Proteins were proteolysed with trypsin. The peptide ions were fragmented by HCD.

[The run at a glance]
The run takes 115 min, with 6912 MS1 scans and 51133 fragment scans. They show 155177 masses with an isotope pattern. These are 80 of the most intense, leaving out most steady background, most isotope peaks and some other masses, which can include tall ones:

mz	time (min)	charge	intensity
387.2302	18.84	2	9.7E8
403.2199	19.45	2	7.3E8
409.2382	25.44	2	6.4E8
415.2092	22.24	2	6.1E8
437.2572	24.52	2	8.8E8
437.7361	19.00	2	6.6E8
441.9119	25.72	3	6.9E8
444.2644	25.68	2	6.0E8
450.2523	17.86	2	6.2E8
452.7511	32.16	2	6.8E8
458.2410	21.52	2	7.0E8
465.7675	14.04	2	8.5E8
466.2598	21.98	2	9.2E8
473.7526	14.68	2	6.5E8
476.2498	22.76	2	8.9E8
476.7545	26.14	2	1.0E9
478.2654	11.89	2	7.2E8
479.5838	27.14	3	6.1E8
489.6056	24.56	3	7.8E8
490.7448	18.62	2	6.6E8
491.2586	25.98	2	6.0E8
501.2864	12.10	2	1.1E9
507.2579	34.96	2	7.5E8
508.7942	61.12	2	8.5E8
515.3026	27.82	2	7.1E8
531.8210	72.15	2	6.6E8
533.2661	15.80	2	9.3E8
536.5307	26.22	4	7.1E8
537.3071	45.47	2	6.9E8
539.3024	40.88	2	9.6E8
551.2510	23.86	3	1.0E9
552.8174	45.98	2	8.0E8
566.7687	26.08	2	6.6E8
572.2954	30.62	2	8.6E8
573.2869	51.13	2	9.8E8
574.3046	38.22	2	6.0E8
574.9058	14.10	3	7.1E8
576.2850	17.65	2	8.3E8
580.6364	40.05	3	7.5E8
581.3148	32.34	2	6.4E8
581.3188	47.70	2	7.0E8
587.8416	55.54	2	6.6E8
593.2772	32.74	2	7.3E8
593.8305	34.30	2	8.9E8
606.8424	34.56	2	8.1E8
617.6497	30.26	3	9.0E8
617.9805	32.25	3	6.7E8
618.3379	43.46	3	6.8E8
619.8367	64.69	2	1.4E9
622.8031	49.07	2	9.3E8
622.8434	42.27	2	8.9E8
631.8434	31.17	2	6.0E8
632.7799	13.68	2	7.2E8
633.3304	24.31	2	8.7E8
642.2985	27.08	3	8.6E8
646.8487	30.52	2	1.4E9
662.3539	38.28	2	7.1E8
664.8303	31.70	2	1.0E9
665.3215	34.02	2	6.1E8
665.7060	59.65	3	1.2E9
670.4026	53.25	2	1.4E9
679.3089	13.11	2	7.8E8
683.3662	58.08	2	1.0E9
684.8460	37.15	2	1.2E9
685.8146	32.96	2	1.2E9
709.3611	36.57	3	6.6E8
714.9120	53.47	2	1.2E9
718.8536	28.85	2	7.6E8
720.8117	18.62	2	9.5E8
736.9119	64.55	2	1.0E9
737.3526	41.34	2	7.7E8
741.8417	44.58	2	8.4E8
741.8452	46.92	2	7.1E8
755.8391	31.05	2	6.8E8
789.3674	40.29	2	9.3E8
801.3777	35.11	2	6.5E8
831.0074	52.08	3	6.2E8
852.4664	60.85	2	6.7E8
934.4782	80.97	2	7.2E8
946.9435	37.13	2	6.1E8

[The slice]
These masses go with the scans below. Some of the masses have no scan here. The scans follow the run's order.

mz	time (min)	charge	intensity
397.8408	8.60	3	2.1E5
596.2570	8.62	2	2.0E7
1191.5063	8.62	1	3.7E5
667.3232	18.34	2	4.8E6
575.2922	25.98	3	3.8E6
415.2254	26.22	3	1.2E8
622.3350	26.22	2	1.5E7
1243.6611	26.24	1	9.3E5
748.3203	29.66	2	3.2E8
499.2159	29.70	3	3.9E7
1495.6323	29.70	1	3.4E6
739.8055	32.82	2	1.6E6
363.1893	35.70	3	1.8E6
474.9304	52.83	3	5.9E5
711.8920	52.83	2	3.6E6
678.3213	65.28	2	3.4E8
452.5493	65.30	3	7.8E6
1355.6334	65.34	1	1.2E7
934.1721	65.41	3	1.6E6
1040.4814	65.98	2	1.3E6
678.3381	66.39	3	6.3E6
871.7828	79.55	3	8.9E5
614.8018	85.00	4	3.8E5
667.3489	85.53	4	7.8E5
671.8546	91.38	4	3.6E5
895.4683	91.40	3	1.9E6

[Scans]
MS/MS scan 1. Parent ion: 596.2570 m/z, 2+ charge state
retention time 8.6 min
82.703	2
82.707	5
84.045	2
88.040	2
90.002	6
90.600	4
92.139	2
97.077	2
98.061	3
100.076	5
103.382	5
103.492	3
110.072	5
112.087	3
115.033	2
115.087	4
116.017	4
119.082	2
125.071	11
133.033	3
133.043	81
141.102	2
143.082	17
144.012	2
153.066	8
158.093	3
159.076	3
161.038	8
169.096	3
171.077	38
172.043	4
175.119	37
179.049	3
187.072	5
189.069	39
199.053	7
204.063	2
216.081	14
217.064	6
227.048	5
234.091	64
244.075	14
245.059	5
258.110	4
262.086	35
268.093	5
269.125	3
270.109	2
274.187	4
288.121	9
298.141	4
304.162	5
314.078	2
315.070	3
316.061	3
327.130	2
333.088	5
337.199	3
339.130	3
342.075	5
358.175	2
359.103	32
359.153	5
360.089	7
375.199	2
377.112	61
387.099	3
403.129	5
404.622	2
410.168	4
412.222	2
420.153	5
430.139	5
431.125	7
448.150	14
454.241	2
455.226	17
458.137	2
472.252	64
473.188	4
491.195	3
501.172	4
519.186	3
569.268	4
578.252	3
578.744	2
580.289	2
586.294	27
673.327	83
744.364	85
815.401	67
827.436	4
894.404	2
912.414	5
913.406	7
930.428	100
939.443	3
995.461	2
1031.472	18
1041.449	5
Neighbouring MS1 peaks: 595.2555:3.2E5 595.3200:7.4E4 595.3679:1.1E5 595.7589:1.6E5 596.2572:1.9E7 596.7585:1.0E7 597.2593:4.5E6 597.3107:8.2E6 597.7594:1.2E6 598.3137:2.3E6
Rank 1: C(+57.02)TDAASNPAER
How sure: very strong, 99%
Other candidates: nothing close
Fragment matches: 175.119 -> y1 | 304.162 -> y2 | 375.199 -> y3 | 472.252 -> y4 | 586.294 -> y5 | 673.327 -> y6 | 744.364 -> y7 | 815.401 -> y8 | 930.428 -> y9 | 1031.472 -> y10 | 262.086 -> b2 | 377.112 -> b3 | 448.150 -> b4 | 519.186 -> b5 | 158.093 -> y1-NH3 | 358.175 -> y3-NH3 | 454.241 -> y4-H2O | 455.226 -> y4-NH3 | 569.268 -> y5-NH3 | 912.414 -> y9-H2O | 913.406 -> y9-NH3 | 244.075 -> b2-H2O | 359.103 -> b3-H2O | 430.139 -> b4-H2O | 501.172 -> b5-H2O | 133.043 -> a1 | 234.091 -> a2 | 420.153 -> a4 | 491.195 -> a5 | 115.087 -> internal-AA-CO | 141.102 -> internal-PA-CO | 143.082 -> internal-AA | 159.076 -> internal-AS | 169.096 -> internal-PA | 187.072 -> internal-DA | 258.110 -> internal-DAA | 270.109 -> internal-TDA-H2O | 288.121 -> internal-TDA | 298.141 -> internal-PAE | 84.045 -> immonium E-H2O | 88.040 -> immonium D | 112.087 -> immonium R-NH3

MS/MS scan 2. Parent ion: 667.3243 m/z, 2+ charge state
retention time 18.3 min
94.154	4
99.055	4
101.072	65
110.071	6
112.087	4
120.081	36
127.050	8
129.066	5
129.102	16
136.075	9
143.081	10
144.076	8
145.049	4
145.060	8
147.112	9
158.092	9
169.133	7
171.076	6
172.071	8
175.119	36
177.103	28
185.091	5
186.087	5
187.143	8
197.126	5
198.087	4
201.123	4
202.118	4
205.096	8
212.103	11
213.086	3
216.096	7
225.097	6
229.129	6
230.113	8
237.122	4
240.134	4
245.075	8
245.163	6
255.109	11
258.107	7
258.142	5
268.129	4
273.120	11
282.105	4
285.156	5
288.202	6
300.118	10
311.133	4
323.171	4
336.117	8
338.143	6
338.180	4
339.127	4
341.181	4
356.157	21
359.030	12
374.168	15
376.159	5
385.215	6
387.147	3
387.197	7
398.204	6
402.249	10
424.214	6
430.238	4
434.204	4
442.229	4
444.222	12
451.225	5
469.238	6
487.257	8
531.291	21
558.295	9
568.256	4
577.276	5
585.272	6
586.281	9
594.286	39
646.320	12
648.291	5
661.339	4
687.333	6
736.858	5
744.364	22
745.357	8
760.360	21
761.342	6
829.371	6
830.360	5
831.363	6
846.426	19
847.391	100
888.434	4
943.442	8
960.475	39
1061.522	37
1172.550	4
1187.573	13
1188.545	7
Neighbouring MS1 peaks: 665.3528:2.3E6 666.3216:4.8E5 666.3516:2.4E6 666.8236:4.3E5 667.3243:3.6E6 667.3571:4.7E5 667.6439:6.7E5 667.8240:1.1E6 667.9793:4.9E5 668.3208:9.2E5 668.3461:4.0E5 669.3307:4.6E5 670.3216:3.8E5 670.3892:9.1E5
Rank 1: GSQTLSNDENLR
How sure: very strong, 99%
Other candidates: nothing close
Fragment matches: 175.119 -> y1 | 288.202 -> y2 | 402.249 -> y3 | 531.291 -> y4 | 646.320 -> y5 | 760.360 -> y6 | 847.391 -> y7 | 960.475 -> y8 | 1061.522 -> y9 | 145.060 -> b2 | 273.120 -> b3 | 374.168 -> b4 | 487.257 -> b5 | 158.092 -> y1-NH3 | 385.215 -> y3-NH3 | 830.360 -> y7-NH3 | 943.442 -> y8-NH3 | 1172.550 -> y10-NH3 | 127.050 -> b2-H2O | 255.109 -> b3-H2O | 356.157 -> b4-H2O | 469.238 -> b5-H2O | 101.072 -> immonium Q | 112.087 -> immonium R-NH3

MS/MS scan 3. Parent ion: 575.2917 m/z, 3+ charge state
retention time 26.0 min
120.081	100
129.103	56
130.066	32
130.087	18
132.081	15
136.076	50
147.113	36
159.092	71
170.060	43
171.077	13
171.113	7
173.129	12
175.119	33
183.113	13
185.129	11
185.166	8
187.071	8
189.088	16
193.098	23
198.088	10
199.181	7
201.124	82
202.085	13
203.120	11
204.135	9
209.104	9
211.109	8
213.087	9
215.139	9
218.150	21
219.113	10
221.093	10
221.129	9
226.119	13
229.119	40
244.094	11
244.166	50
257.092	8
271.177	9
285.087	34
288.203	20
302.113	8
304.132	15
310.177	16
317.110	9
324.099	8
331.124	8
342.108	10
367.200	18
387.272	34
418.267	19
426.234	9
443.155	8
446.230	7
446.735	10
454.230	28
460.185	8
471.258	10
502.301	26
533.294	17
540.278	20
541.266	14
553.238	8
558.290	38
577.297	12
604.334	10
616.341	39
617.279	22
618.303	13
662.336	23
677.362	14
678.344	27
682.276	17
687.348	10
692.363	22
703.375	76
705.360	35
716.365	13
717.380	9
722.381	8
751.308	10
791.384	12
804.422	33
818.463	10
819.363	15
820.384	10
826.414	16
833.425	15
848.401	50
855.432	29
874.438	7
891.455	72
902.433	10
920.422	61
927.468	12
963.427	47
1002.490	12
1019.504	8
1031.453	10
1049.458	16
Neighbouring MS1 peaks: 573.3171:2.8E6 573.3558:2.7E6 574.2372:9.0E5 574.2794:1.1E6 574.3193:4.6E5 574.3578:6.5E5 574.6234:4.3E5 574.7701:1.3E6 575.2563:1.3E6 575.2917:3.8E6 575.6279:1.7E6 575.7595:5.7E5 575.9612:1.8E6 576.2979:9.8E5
Rank 1: KVDQSFQSTSNDVIR
How sure: very strong, 99%
Other candidates: nothing close
Fragment matches: 175.119 -> y1 | 288.203 -> y2 | 387.272 -> y3 | 502.301 -> y4 | 616.341 -> y5 | 703.375 -> y6 | 804.422 -> y7 | 891.455 -> y8 | 446.230 -> y8++ | 1019.504 -> y9 | 471.258 -> b4 | 558.290 -> b5 | 705.360 -> b6 | 833.425 -> b7 | 271.177 -> y2-NH3 | 874.438 -> y8-NH3 | 1002.490 -> y9-NH3 | 618.303 -> y11-H2O++ | 454.230 -> b4-NH3 | 540.278 -> b5-H2O | 541.266 -> b5-NH3 | 687.348 -> b6-H2O | 902.433 -> b8-H2O | 677.362 -> a6 | 317.110 -> internal-SND | 331.124 -> internal-DQS | 120.081 -> immonium F

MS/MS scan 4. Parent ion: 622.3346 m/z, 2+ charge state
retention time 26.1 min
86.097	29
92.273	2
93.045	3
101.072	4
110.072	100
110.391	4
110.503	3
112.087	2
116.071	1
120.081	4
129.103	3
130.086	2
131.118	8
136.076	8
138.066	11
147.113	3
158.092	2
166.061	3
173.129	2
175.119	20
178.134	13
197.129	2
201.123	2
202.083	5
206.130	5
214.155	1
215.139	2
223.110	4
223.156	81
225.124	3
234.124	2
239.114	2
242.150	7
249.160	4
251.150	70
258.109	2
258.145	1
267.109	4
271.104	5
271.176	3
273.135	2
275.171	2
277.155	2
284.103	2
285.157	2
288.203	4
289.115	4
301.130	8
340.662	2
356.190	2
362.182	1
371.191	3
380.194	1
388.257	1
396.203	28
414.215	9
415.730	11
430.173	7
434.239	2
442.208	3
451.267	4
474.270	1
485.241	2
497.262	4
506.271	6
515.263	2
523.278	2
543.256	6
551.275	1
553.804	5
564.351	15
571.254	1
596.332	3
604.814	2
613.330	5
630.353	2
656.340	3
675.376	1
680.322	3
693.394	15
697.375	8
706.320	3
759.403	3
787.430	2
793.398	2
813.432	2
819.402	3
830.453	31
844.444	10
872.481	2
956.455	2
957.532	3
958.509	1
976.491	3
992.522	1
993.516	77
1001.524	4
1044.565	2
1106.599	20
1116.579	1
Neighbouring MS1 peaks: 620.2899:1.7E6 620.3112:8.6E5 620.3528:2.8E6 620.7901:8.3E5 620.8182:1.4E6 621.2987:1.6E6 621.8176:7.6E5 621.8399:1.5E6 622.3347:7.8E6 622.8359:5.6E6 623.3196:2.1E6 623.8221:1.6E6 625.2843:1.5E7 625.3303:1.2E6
Rank 1: HLYHELYLR
How sure: very strong, 99%
Other candidates: nothing close
Fragment matches: 175.119 -> y1 | 288.203 -> y2 | 451.267 -> y3 | 564.351 -> y4 | 693.394 -> y5 | 830.453 -> y6 | 415.730 -> y6++ | 993.516 -> y7 | 497.262 -> y7++ | 1106.599 -> y8 | 553.804 -> y8++ | 251.150 -> b2 | 414.215 -> b3 | 551.275 -> b4 | 680.322 -> b5 | 340.662 -> b5++ | 793.398 -> b6 | 956.455 -> b7 | 158.092 -> y1-NH3 | 271.176 -> y2-NH3 | 434.239 -> y3-NH3 | 675.376 -> y5-H2O | 813.432 -> y6-NH3 | 976.491 -> y7-NH3 | 396.203 -> b3-H2O | 223.156 -> a2 | 523.278 -> a4 | 613.330 -> parent-H2O++ | 239.114 -> internal-HE-CO | 249.160 -> internal-LY-CO | 267.109 -> internal-HE | 273.135 -> internal-YH-CO | 277.155 -> internal-LY | 301.130 -> internal-YH | 362.182 -> internal-HEL-H2O | 380.194 -> internal-HEL | 430.173 -> internal-YHE | 543.256 -> internal-LYHE | 86.097 -> immonium L/I | 110.072 -> immonium H | 112.087 -> immonium R-NH3 | 136.076 -> immonium Y

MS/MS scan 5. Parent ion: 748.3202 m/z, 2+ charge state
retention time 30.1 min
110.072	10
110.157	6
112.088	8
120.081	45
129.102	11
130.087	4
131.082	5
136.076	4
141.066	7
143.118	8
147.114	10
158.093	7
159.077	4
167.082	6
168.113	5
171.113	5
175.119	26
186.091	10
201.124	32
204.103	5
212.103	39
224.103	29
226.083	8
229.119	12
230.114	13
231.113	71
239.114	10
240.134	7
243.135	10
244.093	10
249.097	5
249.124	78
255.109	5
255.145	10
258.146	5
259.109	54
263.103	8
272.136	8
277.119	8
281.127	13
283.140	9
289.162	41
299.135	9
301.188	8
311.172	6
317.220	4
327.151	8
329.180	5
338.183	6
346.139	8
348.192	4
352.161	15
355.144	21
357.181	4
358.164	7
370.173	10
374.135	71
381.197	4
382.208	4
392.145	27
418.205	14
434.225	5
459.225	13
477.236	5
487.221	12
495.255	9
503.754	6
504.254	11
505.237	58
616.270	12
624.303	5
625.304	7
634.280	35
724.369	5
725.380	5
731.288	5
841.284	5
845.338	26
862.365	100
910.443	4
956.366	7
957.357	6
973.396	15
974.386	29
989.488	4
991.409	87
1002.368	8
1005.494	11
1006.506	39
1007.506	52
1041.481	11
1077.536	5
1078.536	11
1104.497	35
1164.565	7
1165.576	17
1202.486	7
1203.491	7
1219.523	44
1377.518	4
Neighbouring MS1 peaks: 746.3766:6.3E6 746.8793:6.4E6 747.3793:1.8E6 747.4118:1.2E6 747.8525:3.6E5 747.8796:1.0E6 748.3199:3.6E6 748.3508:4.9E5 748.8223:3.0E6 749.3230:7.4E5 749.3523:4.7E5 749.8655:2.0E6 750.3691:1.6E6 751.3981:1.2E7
Rank 1: EFDLENNESENR
How sure: very strong, 99%
Other candidates: nothing close
Fragment matches: 175.119 -> y1 | 289.162 -> y2 | 418.205 -> y3 | 1104.497 -> y9 | 1219.523 -> y10 | 277.119 -> b2 | 392.145 -> b3 | 505.237 -> b4 | 634.280 -> b5 | 862.365 -> b7 | 991.409 -> b8 | 158.093 -> y1-NH3 | 272.136 -> y2-NH3 | 1202.486 -> y10-NH3 | 259.109 -> b2-H2O | 374.135 -> b3-H2O | 487.221 -> b4-H2O | 616.270 -> b5-H2O | 731.288 -> b6-NH3 | 845.338 -> b7-NH3 | 973.396 -> b8-H2O | 974.386 -> b8-NH3 | 249.124 -> a2 | 477.236 -> a4 | 201.124 -> internal-DL-CO | 226.083 -> internal-EN-H2O | 229.119 -> internal-DL | 243.135 -> internal-LE | 244.093 -> internal-EN | 263.103 -> internal-FD | 357.181 -> internal-LEN | 358.164 -> internal-DLE | 112.088 -> immonium R-NH3 | 120.081 -> immonium F | 1203.491 -> y10-NH3 13C

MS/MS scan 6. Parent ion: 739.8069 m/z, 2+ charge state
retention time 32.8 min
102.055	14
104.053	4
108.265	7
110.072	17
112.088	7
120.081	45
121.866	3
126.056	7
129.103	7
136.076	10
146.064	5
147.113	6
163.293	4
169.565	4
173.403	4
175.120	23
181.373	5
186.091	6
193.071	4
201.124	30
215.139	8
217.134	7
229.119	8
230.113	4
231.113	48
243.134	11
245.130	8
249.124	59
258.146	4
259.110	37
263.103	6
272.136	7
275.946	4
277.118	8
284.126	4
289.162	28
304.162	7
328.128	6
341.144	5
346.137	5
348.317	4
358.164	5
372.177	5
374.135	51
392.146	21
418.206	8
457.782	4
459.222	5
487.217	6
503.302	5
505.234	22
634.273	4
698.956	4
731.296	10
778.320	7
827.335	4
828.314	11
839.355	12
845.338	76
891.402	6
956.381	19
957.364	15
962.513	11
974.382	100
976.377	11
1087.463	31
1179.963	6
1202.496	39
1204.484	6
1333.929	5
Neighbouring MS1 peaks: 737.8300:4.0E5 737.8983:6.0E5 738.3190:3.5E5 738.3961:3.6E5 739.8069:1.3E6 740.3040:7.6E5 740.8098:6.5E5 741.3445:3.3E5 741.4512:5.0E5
Compared with scan 5, the neutral mass is about 17.03 Da lighter. The peaks in common include that scan's b2, b3, b4, b5, y1, y2 and y3. Shifted by that mass: scan 5's b7 to 845.338, b8 to 974.382, y9 to 1087.463, y10 to 1202.496.
Rank 1: EFDLENN(-17.03)ESENR
How sure: moderate, 70%
Other candidates: nothing close
Fragment matches: 175.120 -> y1 | 289.162 -> y2 | 418.206 -> y3 | 731.296 -> y6 | 1087.463 -> y9 | 1202.496 -> y10 | 277.118 -> b2 | 392.146 -> b3 | 505.234 -> b4 | 634.273 -> b5 | 845.338 -> b7 | 974.382 -> b8 | 272.136 -> y2-NH3 | 259.110 -> b2-H2O | 374.135 -> b3-H2O | 487.217 -> b4-H2O | 827.335 -> b7-H2O | 828.314 -> b7-NH3 | 957.364 -> b8-NH3 | 102.055 -> a1 | 249.124 -> a2 | 201.124 -> internal-DL-CO | 215.139 -> internal-LE-CO | 229.119 -> internal-DL | 243.134 -> internal-LE | 263.103 -> internal-FD | 358.164 -> internal-DLE | 112.088 -> immonium R-NH3 | 120.081 -> immonium F

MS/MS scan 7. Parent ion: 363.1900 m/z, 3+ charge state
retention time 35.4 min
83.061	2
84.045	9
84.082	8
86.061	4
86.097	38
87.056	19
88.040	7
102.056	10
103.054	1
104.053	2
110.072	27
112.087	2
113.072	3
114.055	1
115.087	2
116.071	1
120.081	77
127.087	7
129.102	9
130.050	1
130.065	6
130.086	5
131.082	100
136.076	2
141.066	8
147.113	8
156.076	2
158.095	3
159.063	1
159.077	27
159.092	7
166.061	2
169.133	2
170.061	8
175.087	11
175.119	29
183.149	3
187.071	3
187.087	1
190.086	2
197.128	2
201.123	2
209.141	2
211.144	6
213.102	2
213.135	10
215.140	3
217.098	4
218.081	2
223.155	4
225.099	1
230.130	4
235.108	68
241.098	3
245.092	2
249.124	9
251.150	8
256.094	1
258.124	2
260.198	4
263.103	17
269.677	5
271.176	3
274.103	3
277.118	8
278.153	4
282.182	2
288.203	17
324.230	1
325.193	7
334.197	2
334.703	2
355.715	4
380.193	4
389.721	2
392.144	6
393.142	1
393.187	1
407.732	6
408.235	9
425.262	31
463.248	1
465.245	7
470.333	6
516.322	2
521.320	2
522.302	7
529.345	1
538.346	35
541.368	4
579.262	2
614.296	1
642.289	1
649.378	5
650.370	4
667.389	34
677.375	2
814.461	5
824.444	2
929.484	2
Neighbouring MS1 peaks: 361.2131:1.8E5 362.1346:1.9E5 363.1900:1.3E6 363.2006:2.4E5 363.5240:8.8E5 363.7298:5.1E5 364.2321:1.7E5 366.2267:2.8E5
Rank 1: SADFELHIR
How sure: very strong, 99%
Other candidates: nothing close
Fragment matches: 175.119 -> y1 | 288.203 -> y2 | 425.262 -> y3 | 213.135 -> y3++ | 538.346 -> y4 | 269.677 -> y4++ | 667.389 -> y5 | 334.197 -> y5++ | 814.461 -> y6 | 407.732 -> y6++ | 929.484 -> y7 | 465.245 -> y7++ | 159.077 -> b2 | 274.103 -> b3 | 158.095 -> y1-NH3 | 271.176 -> y2-NH3 | 408.235 -> y3-NH3 | 521.320 -> y4-NH3 | 649.378 -> y5-H2O | 325.193 -> y5-H2O++ | 141.066 -> b2-H2O | 256.094 -> b3-H2O | 131.082 -> a2 | 187.071 -> internal-AD | 223.155 -> internal-LH-CO | 235.108 -> internal-DF-CO | 249.124 -> internal-FE-CO | 251.150 -> internal-LH | 263.103 -> internal-DF | 277.118 -> internal-FE | 380.193 -> internal-ELH | 392.144 -> internal-DFE | 84.045 -> immonium E-H2O | 86.097 -> immonium L/I | 88.040 -> immonium D | 102.056 -> immonium E | 110.072 -> immonium H | 112.087 -> immonium R-NH3 | 120.081 -> immonium F

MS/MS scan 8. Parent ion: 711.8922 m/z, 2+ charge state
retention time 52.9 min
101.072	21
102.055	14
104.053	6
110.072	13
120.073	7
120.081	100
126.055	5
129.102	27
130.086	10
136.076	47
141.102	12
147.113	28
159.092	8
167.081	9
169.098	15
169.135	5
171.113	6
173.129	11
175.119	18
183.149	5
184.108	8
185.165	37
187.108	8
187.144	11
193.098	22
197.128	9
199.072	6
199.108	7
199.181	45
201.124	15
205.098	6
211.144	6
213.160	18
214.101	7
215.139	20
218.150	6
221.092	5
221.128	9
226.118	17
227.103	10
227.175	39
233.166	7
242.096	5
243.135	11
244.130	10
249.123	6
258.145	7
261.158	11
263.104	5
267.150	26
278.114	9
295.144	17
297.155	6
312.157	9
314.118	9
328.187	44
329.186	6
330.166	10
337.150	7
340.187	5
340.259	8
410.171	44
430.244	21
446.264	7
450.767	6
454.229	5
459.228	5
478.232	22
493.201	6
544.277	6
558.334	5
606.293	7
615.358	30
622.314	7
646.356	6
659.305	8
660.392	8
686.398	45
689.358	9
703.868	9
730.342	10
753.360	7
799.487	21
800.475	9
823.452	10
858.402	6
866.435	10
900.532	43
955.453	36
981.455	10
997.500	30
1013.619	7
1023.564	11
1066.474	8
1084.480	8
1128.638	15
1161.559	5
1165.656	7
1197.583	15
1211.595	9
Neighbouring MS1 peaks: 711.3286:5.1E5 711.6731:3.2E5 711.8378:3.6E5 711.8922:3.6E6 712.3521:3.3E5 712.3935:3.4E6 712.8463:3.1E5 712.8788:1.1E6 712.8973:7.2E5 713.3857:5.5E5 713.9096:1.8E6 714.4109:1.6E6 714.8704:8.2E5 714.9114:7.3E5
Rank 1: FFDITIAGKPTGR
How sure: very strong, 99%
Other candidates: nothing close
Fragment matches: 175.119 -> y1 | 430.244 -> y4 | 558.334 -> y5 | 615.358 -> y6 | 686.398 -> y7 | 799.487 -> y8 | 900.532 -> y9 | 450.767 -> y9++ | 1013.619 -> y10 | 1128.638 -> y11 | 295.144 -> b2 | 410.171 -> b3 | 606.293 -> b5-H2O | 267.150 -> a2 | 312.157 -> internal-DIT-H2O | 330.166 -> internal-DIT | 120.081 -> immonium F

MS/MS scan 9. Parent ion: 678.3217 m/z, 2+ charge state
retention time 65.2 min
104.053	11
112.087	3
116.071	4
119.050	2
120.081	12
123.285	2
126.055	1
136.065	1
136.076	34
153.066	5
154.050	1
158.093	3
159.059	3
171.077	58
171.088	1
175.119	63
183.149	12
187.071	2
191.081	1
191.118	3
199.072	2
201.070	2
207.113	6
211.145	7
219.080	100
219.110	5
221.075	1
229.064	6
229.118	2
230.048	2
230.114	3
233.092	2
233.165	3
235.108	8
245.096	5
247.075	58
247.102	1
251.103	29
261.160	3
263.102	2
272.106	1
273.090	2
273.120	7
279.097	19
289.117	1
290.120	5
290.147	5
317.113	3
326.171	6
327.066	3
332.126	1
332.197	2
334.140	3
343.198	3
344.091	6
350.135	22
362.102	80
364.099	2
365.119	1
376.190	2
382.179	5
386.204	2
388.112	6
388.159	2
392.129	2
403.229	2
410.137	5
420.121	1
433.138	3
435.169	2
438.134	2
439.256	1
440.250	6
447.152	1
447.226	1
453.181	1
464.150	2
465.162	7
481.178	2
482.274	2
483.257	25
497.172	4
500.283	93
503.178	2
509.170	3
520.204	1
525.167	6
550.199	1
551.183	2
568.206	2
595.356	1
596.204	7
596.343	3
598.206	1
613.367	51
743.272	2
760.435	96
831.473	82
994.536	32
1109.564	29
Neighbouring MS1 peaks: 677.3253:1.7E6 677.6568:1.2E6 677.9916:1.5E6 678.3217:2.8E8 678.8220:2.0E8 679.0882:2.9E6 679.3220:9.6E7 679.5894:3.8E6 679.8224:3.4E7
Rank 1: DMDYAFLPIDR
How sure: very strong, 99%
Other candidates: nothing close
Fragment matches: 175.119 -> y1 | 290.147 -> y2 | 403.229 -> y3 | 500.283 -> y4 | 613.367 -> y5 | 760.435 -> y6 | 831.473 -> y7 | 994.536 -> y8 | 1109.564 -> y9 | 247.075 -> b2 | 362.102 -> b3 | 525.167 -> b4 | 596.204 -> b5 | 743.272 -> b6 | 158.093 -> y1-NH3 | 273.120 -> y2-NH3 | 386.204 -> y3-NH3 | 482.274 -> y4-H2O | 483.257 -> y4-NH3 | 595.356 -> y5-H2O | 596.343 -> y5-NH3 | 229.064 -> b2-H2O | 344.091 -> b3-H2O | 219.080 -> a2 | 497.172 -> a4 | 568.206 -> a5 | 183.149 -> internal-LP-CO | 207.113 -> internal-YA-CO | 211.145 -> internal-LP | 229.118 -> internal-ID | 233.165 -> internal-FL-CO | 235.108 -> internal-YA | 251.103 -> internal-DY-CO | 261.160 -> internal-FL | 279.097 -> internal-DY | 326.171 -> internal-PID | 332.197 -> internal-AFL | 350.135 -> internal-DYA | 382.179 -> internal-YAF | 410.137 -> internal-MDY | 439.256 -> internal-LPID | 481.178 -> internal-MDYA | 104.053 -> immonium M | 112.087 -> immonium R-NH3 | 120.081 -> immonium F | 136.076 -> immonium Y

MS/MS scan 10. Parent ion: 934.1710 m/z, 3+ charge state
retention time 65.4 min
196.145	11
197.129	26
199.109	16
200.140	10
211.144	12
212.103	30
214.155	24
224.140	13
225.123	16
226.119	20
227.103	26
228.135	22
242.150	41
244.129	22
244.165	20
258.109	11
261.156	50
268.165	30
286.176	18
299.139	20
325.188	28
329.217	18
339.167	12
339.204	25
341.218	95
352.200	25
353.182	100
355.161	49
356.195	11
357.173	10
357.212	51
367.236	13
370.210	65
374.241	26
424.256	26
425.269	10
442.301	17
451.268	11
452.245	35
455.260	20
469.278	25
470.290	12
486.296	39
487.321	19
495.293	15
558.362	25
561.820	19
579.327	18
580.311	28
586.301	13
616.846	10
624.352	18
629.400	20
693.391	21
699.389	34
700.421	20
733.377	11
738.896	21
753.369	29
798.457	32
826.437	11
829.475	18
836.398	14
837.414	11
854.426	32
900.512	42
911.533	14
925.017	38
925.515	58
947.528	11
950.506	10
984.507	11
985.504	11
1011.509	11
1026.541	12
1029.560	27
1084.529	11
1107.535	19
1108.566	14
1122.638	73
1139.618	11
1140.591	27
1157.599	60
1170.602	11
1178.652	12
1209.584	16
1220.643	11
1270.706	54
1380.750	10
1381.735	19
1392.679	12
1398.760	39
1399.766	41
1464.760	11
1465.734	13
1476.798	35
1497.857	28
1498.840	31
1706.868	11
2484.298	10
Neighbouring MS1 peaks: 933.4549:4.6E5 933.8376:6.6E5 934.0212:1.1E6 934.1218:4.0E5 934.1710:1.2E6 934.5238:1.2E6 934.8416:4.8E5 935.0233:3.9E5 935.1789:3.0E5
Rank 1: IATALPGIVQEETPEQPNIVIMNPPK via the M+1 peak
How sure: strong, 90%
Other candidates: IATALPGIVQ(+0.98)EETPEQPNIVIMNPPK [very weak, 10%]
Fragment matches, taking the likeliest candidate: 244.165 -> y2 | 341.218 -> y3 | 455.260 -> y4 | 228.135 -> y4++ | 586.301 -> y5 | 699.389 -> y6 | 798.457 -> y7 | 911.533 -> y8 | 1122.638 -> y10 | 561.820 -> y10++ | 1476.798 -> y13 | 738.896 -> y13++ | 1706.868 -> y15 | 286.176 -> b3 | 357.212 -> b4 | 470.290 -> b5 | 1108.566 -> y20-NH3++ | 268.165 -> b3-H2O | 339.204 -> b4-H2O | 329.217 -> a4 | 442.301 -> a5 | 226.119 -> internal-ATA-H2O | 244.129 -> internal-ATA | 325.188 -> internal-PNI | 355.161 -> internal-PEQ | 367.236 -> internal-PGIV | 424.256 -> internal-PNIV | 495.293 -> internal-PGIVQ

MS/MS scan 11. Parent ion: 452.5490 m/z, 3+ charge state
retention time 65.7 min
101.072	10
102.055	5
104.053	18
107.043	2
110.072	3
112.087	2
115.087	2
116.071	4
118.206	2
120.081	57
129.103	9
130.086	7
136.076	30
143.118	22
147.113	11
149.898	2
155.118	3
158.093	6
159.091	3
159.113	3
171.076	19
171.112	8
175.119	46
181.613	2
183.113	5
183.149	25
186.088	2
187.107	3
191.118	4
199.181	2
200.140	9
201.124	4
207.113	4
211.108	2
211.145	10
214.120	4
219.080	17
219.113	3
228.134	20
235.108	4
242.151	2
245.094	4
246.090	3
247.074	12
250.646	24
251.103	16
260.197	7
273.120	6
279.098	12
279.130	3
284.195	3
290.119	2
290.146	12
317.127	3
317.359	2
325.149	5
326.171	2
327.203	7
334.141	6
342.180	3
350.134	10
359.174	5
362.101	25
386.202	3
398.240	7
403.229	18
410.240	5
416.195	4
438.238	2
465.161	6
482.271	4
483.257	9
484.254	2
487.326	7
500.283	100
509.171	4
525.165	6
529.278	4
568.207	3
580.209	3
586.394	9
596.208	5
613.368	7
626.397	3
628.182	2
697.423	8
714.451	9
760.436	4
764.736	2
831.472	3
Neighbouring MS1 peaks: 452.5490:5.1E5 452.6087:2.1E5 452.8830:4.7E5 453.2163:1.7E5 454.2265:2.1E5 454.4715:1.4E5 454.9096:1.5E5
Same neutral mass as scan 9, in a different charge state and at about the same time. Recurring here: scan 9's b5, y1, y2, y3, y4, y5, y6 and y7.
Rank 1: DMDYAFLPIDR
How sure: very strong, 99%
Other candidates: nothing close
Fragment matches: 175.119 -> y1 | 290.146 -> y2 | 403.229 -> y3 | 500.283 -> y4 | 250.646 -> y4++ | 613.368 -> y5 | 760.436 -> y6 | 831.472 -> y7 | 247.074 -> b2 | 362.101 -> b3 | 525.165 -> b4 | 596.208 -> b5 | 158.093 -> y1-NH3 | 273.120 -> y2-NH3 | 386.202 -> y3-NH3 | 482.271 -> y4-H2O | 483.257 -> y4-NH3 | 219.080 -> a2 | 568.207 -> a5 | 183.149 -> internal-LP-CO | 191.118 -> internal-AF-CO | 207.113 -> internal-YA-CO | 211.145 -> internal-LP | 219.113 -> internal-AF | 235.108 -> internal-YA | 251.103 -> internal-DY-CO | 279.098 -> internal-DY | 326.171 -> internal-PID | 350.134 -> internal-DYA | 104.053 -> immonium M | 112.087 -> immonium R-NH3 | 120.081 -> immonium F | 136.076 -> immonium Y

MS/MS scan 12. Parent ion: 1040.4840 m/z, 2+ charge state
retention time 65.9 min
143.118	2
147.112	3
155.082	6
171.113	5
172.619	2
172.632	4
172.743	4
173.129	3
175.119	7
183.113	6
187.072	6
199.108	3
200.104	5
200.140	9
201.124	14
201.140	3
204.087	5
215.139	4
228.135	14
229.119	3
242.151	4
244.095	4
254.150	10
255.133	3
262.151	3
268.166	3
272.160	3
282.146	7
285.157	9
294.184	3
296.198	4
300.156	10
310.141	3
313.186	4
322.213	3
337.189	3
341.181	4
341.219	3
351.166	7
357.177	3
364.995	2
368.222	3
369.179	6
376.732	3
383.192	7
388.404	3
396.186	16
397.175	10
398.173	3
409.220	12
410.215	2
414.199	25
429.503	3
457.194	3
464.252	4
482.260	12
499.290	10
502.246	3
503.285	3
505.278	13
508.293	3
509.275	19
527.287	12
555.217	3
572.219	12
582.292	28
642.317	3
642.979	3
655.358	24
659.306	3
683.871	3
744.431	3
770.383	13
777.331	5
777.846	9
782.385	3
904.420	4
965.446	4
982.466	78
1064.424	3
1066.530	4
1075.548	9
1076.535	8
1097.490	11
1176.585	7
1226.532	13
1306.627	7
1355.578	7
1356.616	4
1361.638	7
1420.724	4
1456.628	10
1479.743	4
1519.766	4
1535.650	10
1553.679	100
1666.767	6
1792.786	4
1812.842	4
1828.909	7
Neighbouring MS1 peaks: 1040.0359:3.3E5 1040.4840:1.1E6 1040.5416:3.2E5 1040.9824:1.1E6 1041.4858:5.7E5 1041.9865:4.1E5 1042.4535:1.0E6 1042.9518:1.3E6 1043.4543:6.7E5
Rank 1: EGINLPTEEDPDDFVFSR
How sure: very strong, 99%
Other candidates: nothing close
Fragment matches: 175.119 -> y1 | 262.151 -> y2 | 409.220 -> y3 | 508.293 -> y4 | 655.358 -> y5 | 770.383 -> y6 | 982.466 -> y8 | 1097.490 -> y9 | 1226.532 -> y10 | 1355.578 -> y11 | 1456.628 -> y12 | 1553.679 -> y13 | 1666.767 -> y14 | 187.072 -> b2 | 300.156 -> b3 | 414.199 -> b4 | 527.287 -> b5 | 282.146 -> b3-H2O | 396.186 -> b4-H2O | 397.175 -> b4-NH3 | 509.275 -> b5-H2O | 272.160 -> a3 | 499.290 -> a5 | 143.118 -> internal-GI-CO | 171.113 -> internal-GI | 199.108 -> internal-PT | 200.140 -> internal-IN-CO | 228.135 -> internal-IN | 285.157 -> internal-GIN | 341.219 -> internal-INL | 457.194 -> internal-PTEE | 572.219 -> internal-PTEED

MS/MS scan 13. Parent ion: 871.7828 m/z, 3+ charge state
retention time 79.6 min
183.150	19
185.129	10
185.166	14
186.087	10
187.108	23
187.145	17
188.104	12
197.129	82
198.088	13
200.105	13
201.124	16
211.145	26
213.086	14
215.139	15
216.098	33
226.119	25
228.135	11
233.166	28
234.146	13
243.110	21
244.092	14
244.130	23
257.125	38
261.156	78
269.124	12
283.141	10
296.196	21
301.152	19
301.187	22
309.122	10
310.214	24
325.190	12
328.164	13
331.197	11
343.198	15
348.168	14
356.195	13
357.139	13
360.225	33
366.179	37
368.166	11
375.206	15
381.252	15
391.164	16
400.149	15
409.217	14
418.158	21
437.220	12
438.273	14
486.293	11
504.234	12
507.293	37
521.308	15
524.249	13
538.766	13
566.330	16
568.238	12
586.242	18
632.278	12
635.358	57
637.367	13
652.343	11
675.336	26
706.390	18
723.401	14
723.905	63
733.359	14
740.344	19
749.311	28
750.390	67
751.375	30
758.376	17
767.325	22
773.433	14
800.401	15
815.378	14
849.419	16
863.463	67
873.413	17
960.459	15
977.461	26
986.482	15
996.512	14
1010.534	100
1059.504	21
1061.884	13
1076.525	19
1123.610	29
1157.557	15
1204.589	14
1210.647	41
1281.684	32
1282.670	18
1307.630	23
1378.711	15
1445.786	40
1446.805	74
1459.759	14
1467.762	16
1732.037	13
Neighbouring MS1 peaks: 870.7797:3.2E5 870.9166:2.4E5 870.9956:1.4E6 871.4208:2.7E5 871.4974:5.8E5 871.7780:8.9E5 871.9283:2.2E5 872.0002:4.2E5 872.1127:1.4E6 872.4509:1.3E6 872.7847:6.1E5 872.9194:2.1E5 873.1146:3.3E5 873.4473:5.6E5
Rank 1: SVNTSDYPLVAGQASIFLDGAFVNK
How sure: very strong, 99%
Other candidates: nothing close
Fragment matches: 261.156 -> y2 | 360.225 -> y3 | 507.293 -> y4 | 635.358 -> y6 | 863.463 -> y8 | 1010.534 -> y9 | 1123.610 -> y10 | 1210.647 -> y11 | 1281.684 -> y12 | 187.108 -> b2 | 301.152 -> b3 | 767.325 -> b7 | 977.461 -> b9 | 1076.525 -> b10 | 1204.589 -> b12 | 244.130 -> y2-NH3 | 343.198 -> y3-NH3 | 733.359 -> y7-NH3 | 283.141 -> b3-H2O | 586.242 -> b6-H2O | 749.311 -> b7-H2O | 1059.504 -> b10-NH3 | 228.135 -> internal-VAG | 244.092 -> internal-DGA | 257.125 -> internal-AGQ | 310.214 -> internal-PLV | 328.164 -> internal-AGQA | 356.195 -> internal-VAGQ | 375.206 -> internal-GAFV | 381.252 -> internal-PLVA | 391.164 -> internal-DGAF | 418.158 -> internal-NTSD | 438.273 -> internal-PLVAG | 566.330 -> internal-PLVAGQ

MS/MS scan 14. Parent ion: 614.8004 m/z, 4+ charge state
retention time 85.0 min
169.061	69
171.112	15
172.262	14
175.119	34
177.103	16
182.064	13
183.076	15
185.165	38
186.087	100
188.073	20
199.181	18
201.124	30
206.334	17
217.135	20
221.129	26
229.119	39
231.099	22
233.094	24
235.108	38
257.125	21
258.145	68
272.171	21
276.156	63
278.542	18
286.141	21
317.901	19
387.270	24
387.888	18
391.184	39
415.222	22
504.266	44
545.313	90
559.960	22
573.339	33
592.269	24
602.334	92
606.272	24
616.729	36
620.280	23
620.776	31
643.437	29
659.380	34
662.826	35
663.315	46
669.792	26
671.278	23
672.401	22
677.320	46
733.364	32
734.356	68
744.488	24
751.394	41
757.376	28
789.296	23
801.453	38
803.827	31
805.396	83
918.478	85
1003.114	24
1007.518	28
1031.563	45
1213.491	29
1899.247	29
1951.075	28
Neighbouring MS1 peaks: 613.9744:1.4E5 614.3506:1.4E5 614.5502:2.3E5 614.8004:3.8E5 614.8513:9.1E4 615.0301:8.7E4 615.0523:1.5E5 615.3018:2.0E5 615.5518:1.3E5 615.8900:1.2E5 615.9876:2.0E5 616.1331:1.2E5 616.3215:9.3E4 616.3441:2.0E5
Rank 1: no peptide assigned

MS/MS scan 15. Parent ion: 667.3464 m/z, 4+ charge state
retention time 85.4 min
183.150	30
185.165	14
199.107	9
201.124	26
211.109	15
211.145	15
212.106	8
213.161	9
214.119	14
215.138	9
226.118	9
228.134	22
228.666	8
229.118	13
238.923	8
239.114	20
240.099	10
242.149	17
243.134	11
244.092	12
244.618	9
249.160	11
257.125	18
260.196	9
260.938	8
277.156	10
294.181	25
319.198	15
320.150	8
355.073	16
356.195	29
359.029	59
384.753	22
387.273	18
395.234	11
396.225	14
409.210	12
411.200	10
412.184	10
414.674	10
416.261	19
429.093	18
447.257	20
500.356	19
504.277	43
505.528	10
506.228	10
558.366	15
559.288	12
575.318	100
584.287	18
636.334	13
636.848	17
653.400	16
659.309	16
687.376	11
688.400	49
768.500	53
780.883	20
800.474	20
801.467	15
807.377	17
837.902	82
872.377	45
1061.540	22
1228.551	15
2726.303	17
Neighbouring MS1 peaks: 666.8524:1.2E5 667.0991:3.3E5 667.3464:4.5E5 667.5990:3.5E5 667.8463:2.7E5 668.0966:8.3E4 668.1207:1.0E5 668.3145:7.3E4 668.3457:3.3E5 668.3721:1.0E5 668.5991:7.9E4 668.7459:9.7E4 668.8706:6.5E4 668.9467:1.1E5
Rank 1: VQQLIAFLVQ(+0.98)QPADQIDNSFDFK via the M+1 peak
How sure: weak, 40%
Other candidates: VQQLIAFLVQQ(+0.98)PADQIDNSFDFK via the M+1 peak [very weak, 30%]; VQQLIAFLVQQPADQIDNSFDFK via the M+2 peak [very weak, 15%]
Fragment matches, taking the likeliest candidate: 294.181 -> y2 | 409.210 -> y3 | 872.377 -> y7 | 1228.551 -> y10 | 228.134 -> b2 | 356.195 -> b3 | 653.400 -> b6 | 800.474 -> b7 | 277.156 -> y2-NH3 | 211.109 -> b2-NH3
Likely co-fragmented peptide: YLDNLGFLEVETPIMNQIAGGATAK, 4+, precursor 667.09. Ions: 319.198 -> y3 | 447.257 -> y5 | 504.277 -> y6 | 506.228 -> b4 | 575.318 -> y7 | 688.400 -> y8 | 1061.540 -> y11

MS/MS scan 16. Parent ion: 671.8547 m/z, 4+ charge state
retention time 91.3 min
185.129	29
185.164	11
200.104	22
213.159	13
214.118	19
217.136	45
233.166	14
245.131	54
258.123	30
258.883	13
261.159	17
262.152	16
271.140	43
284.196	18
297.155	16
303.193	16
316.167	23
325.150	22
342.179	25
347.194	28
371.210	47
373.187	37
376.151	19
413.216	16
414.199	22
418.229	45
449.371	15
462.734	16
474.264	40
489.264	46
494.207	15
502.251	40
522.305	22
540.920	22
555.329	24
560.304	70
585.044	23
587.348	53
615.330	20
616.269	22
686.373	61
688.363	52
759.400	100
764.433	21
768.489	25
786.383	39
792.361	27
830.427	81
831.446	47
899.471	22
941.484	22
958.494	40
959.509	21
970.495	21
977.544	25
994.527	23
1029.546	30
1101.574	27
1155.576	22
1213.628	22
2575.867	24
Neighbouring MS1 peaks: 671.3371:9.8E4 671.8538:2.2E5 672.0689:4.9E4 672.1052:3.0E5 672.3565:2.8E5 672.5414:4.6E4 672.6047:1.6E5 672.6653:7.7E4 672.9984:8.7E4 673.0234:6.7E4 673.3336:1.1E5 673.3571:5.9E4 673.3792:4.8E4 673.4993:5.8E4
Rank 1: LMAWLAPFQNEAVLAAQAAQAAAAEK
How sure: very strong, 99%
Other candidates: nothing close
Fragment matches: 347.194 -> y3 | 418.229 -> y4 | 489.264 -> y5 | 560.304 -> y6 | 688.363 -> y7 | 759.400 -> y8 | 830.427 -> y9 | 958.494 -> y10 | 1029.546 -> y11 | 245.131 -> b2 | 316.167 -> b3 | 502.251 -> b4 | 615.330 -> b5 | 686.373 -> b6 | 941.484 -> y10-NH3 | 1155.576 -> b10-NH3 | 217.136 -> a2 | 185.129 -> internal-LA | 185.164 -> internal-VL-CO | 200.104 -> internal-AQ | 213.159 -> internal-VL | 214.118 -> internal-AAA | 258.123 -> internal-AW | 271.140 -> internal-AAQ | 284.196 -> internal-AVL | 342.179 -> internal-AAQA | 371.210 -> internal-AWL | 373.187 -> internal-PFQ | 414.199 -> internal-NEAV | 616.269 -> internal-PFQNE

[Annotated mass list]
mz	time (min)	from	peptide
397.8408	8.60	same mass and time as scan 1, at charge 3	C(+57.02)TDAASNPAER
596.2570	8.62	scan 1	C(+57.02)TDAASNPAER
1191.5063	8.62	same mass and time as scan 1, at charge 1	C(+57.02)TDAASNPAER
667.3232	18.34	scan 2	GSQTLSNDENLR
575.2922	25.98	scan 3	KVDQSFQSTSNDVIR
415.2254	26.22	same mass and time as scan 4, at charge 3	HLYHELYLR
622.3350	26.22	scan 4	HLYHELYLR
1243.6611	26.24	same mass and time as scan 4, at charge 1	HLYHELYLR
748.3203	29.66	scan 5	EFDLENNESENR
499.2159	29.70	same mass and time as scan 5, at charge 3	EFDLENNESENR
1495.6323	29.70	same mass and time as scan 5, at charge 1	EFDLENNESENR
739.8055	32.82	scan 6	EFDLENN(-17.03)ESENR (uncertain)
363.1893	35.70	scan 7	SADFELHIR
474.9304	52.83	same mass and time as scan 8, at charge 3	FFDITIAGKPTGR
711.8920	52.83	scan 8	FFDITIAGKPTGR
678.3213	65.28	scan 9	DMDYAFLPIDR
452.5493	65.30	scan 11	DMDYAFLPIDR
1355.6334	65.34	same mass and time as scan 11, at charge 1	DMDYAFLPIDR
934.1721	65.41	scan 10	IATALPGIVQEETPEQPNIVIMNPPK via the M+1 peak
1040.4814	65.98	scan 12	EGINLPTEEDPDDFVFSR
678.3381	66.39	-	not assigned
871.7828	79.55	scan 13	SVNTSDYPLVAGQASIFLDGAFVNK
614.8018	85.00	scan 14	not assigned
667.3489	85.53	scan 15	VQQLIAFLVQ(+0.98)QPADQIDNSFDFK via the M+1 peak (uncertain)
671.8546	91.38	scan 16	LMAWLAPFQNEAVLAAQAAQAAAAEK
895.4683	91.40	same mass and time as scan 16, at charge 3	LMAWLAPFQNEAVLAAQAAQAAAAEK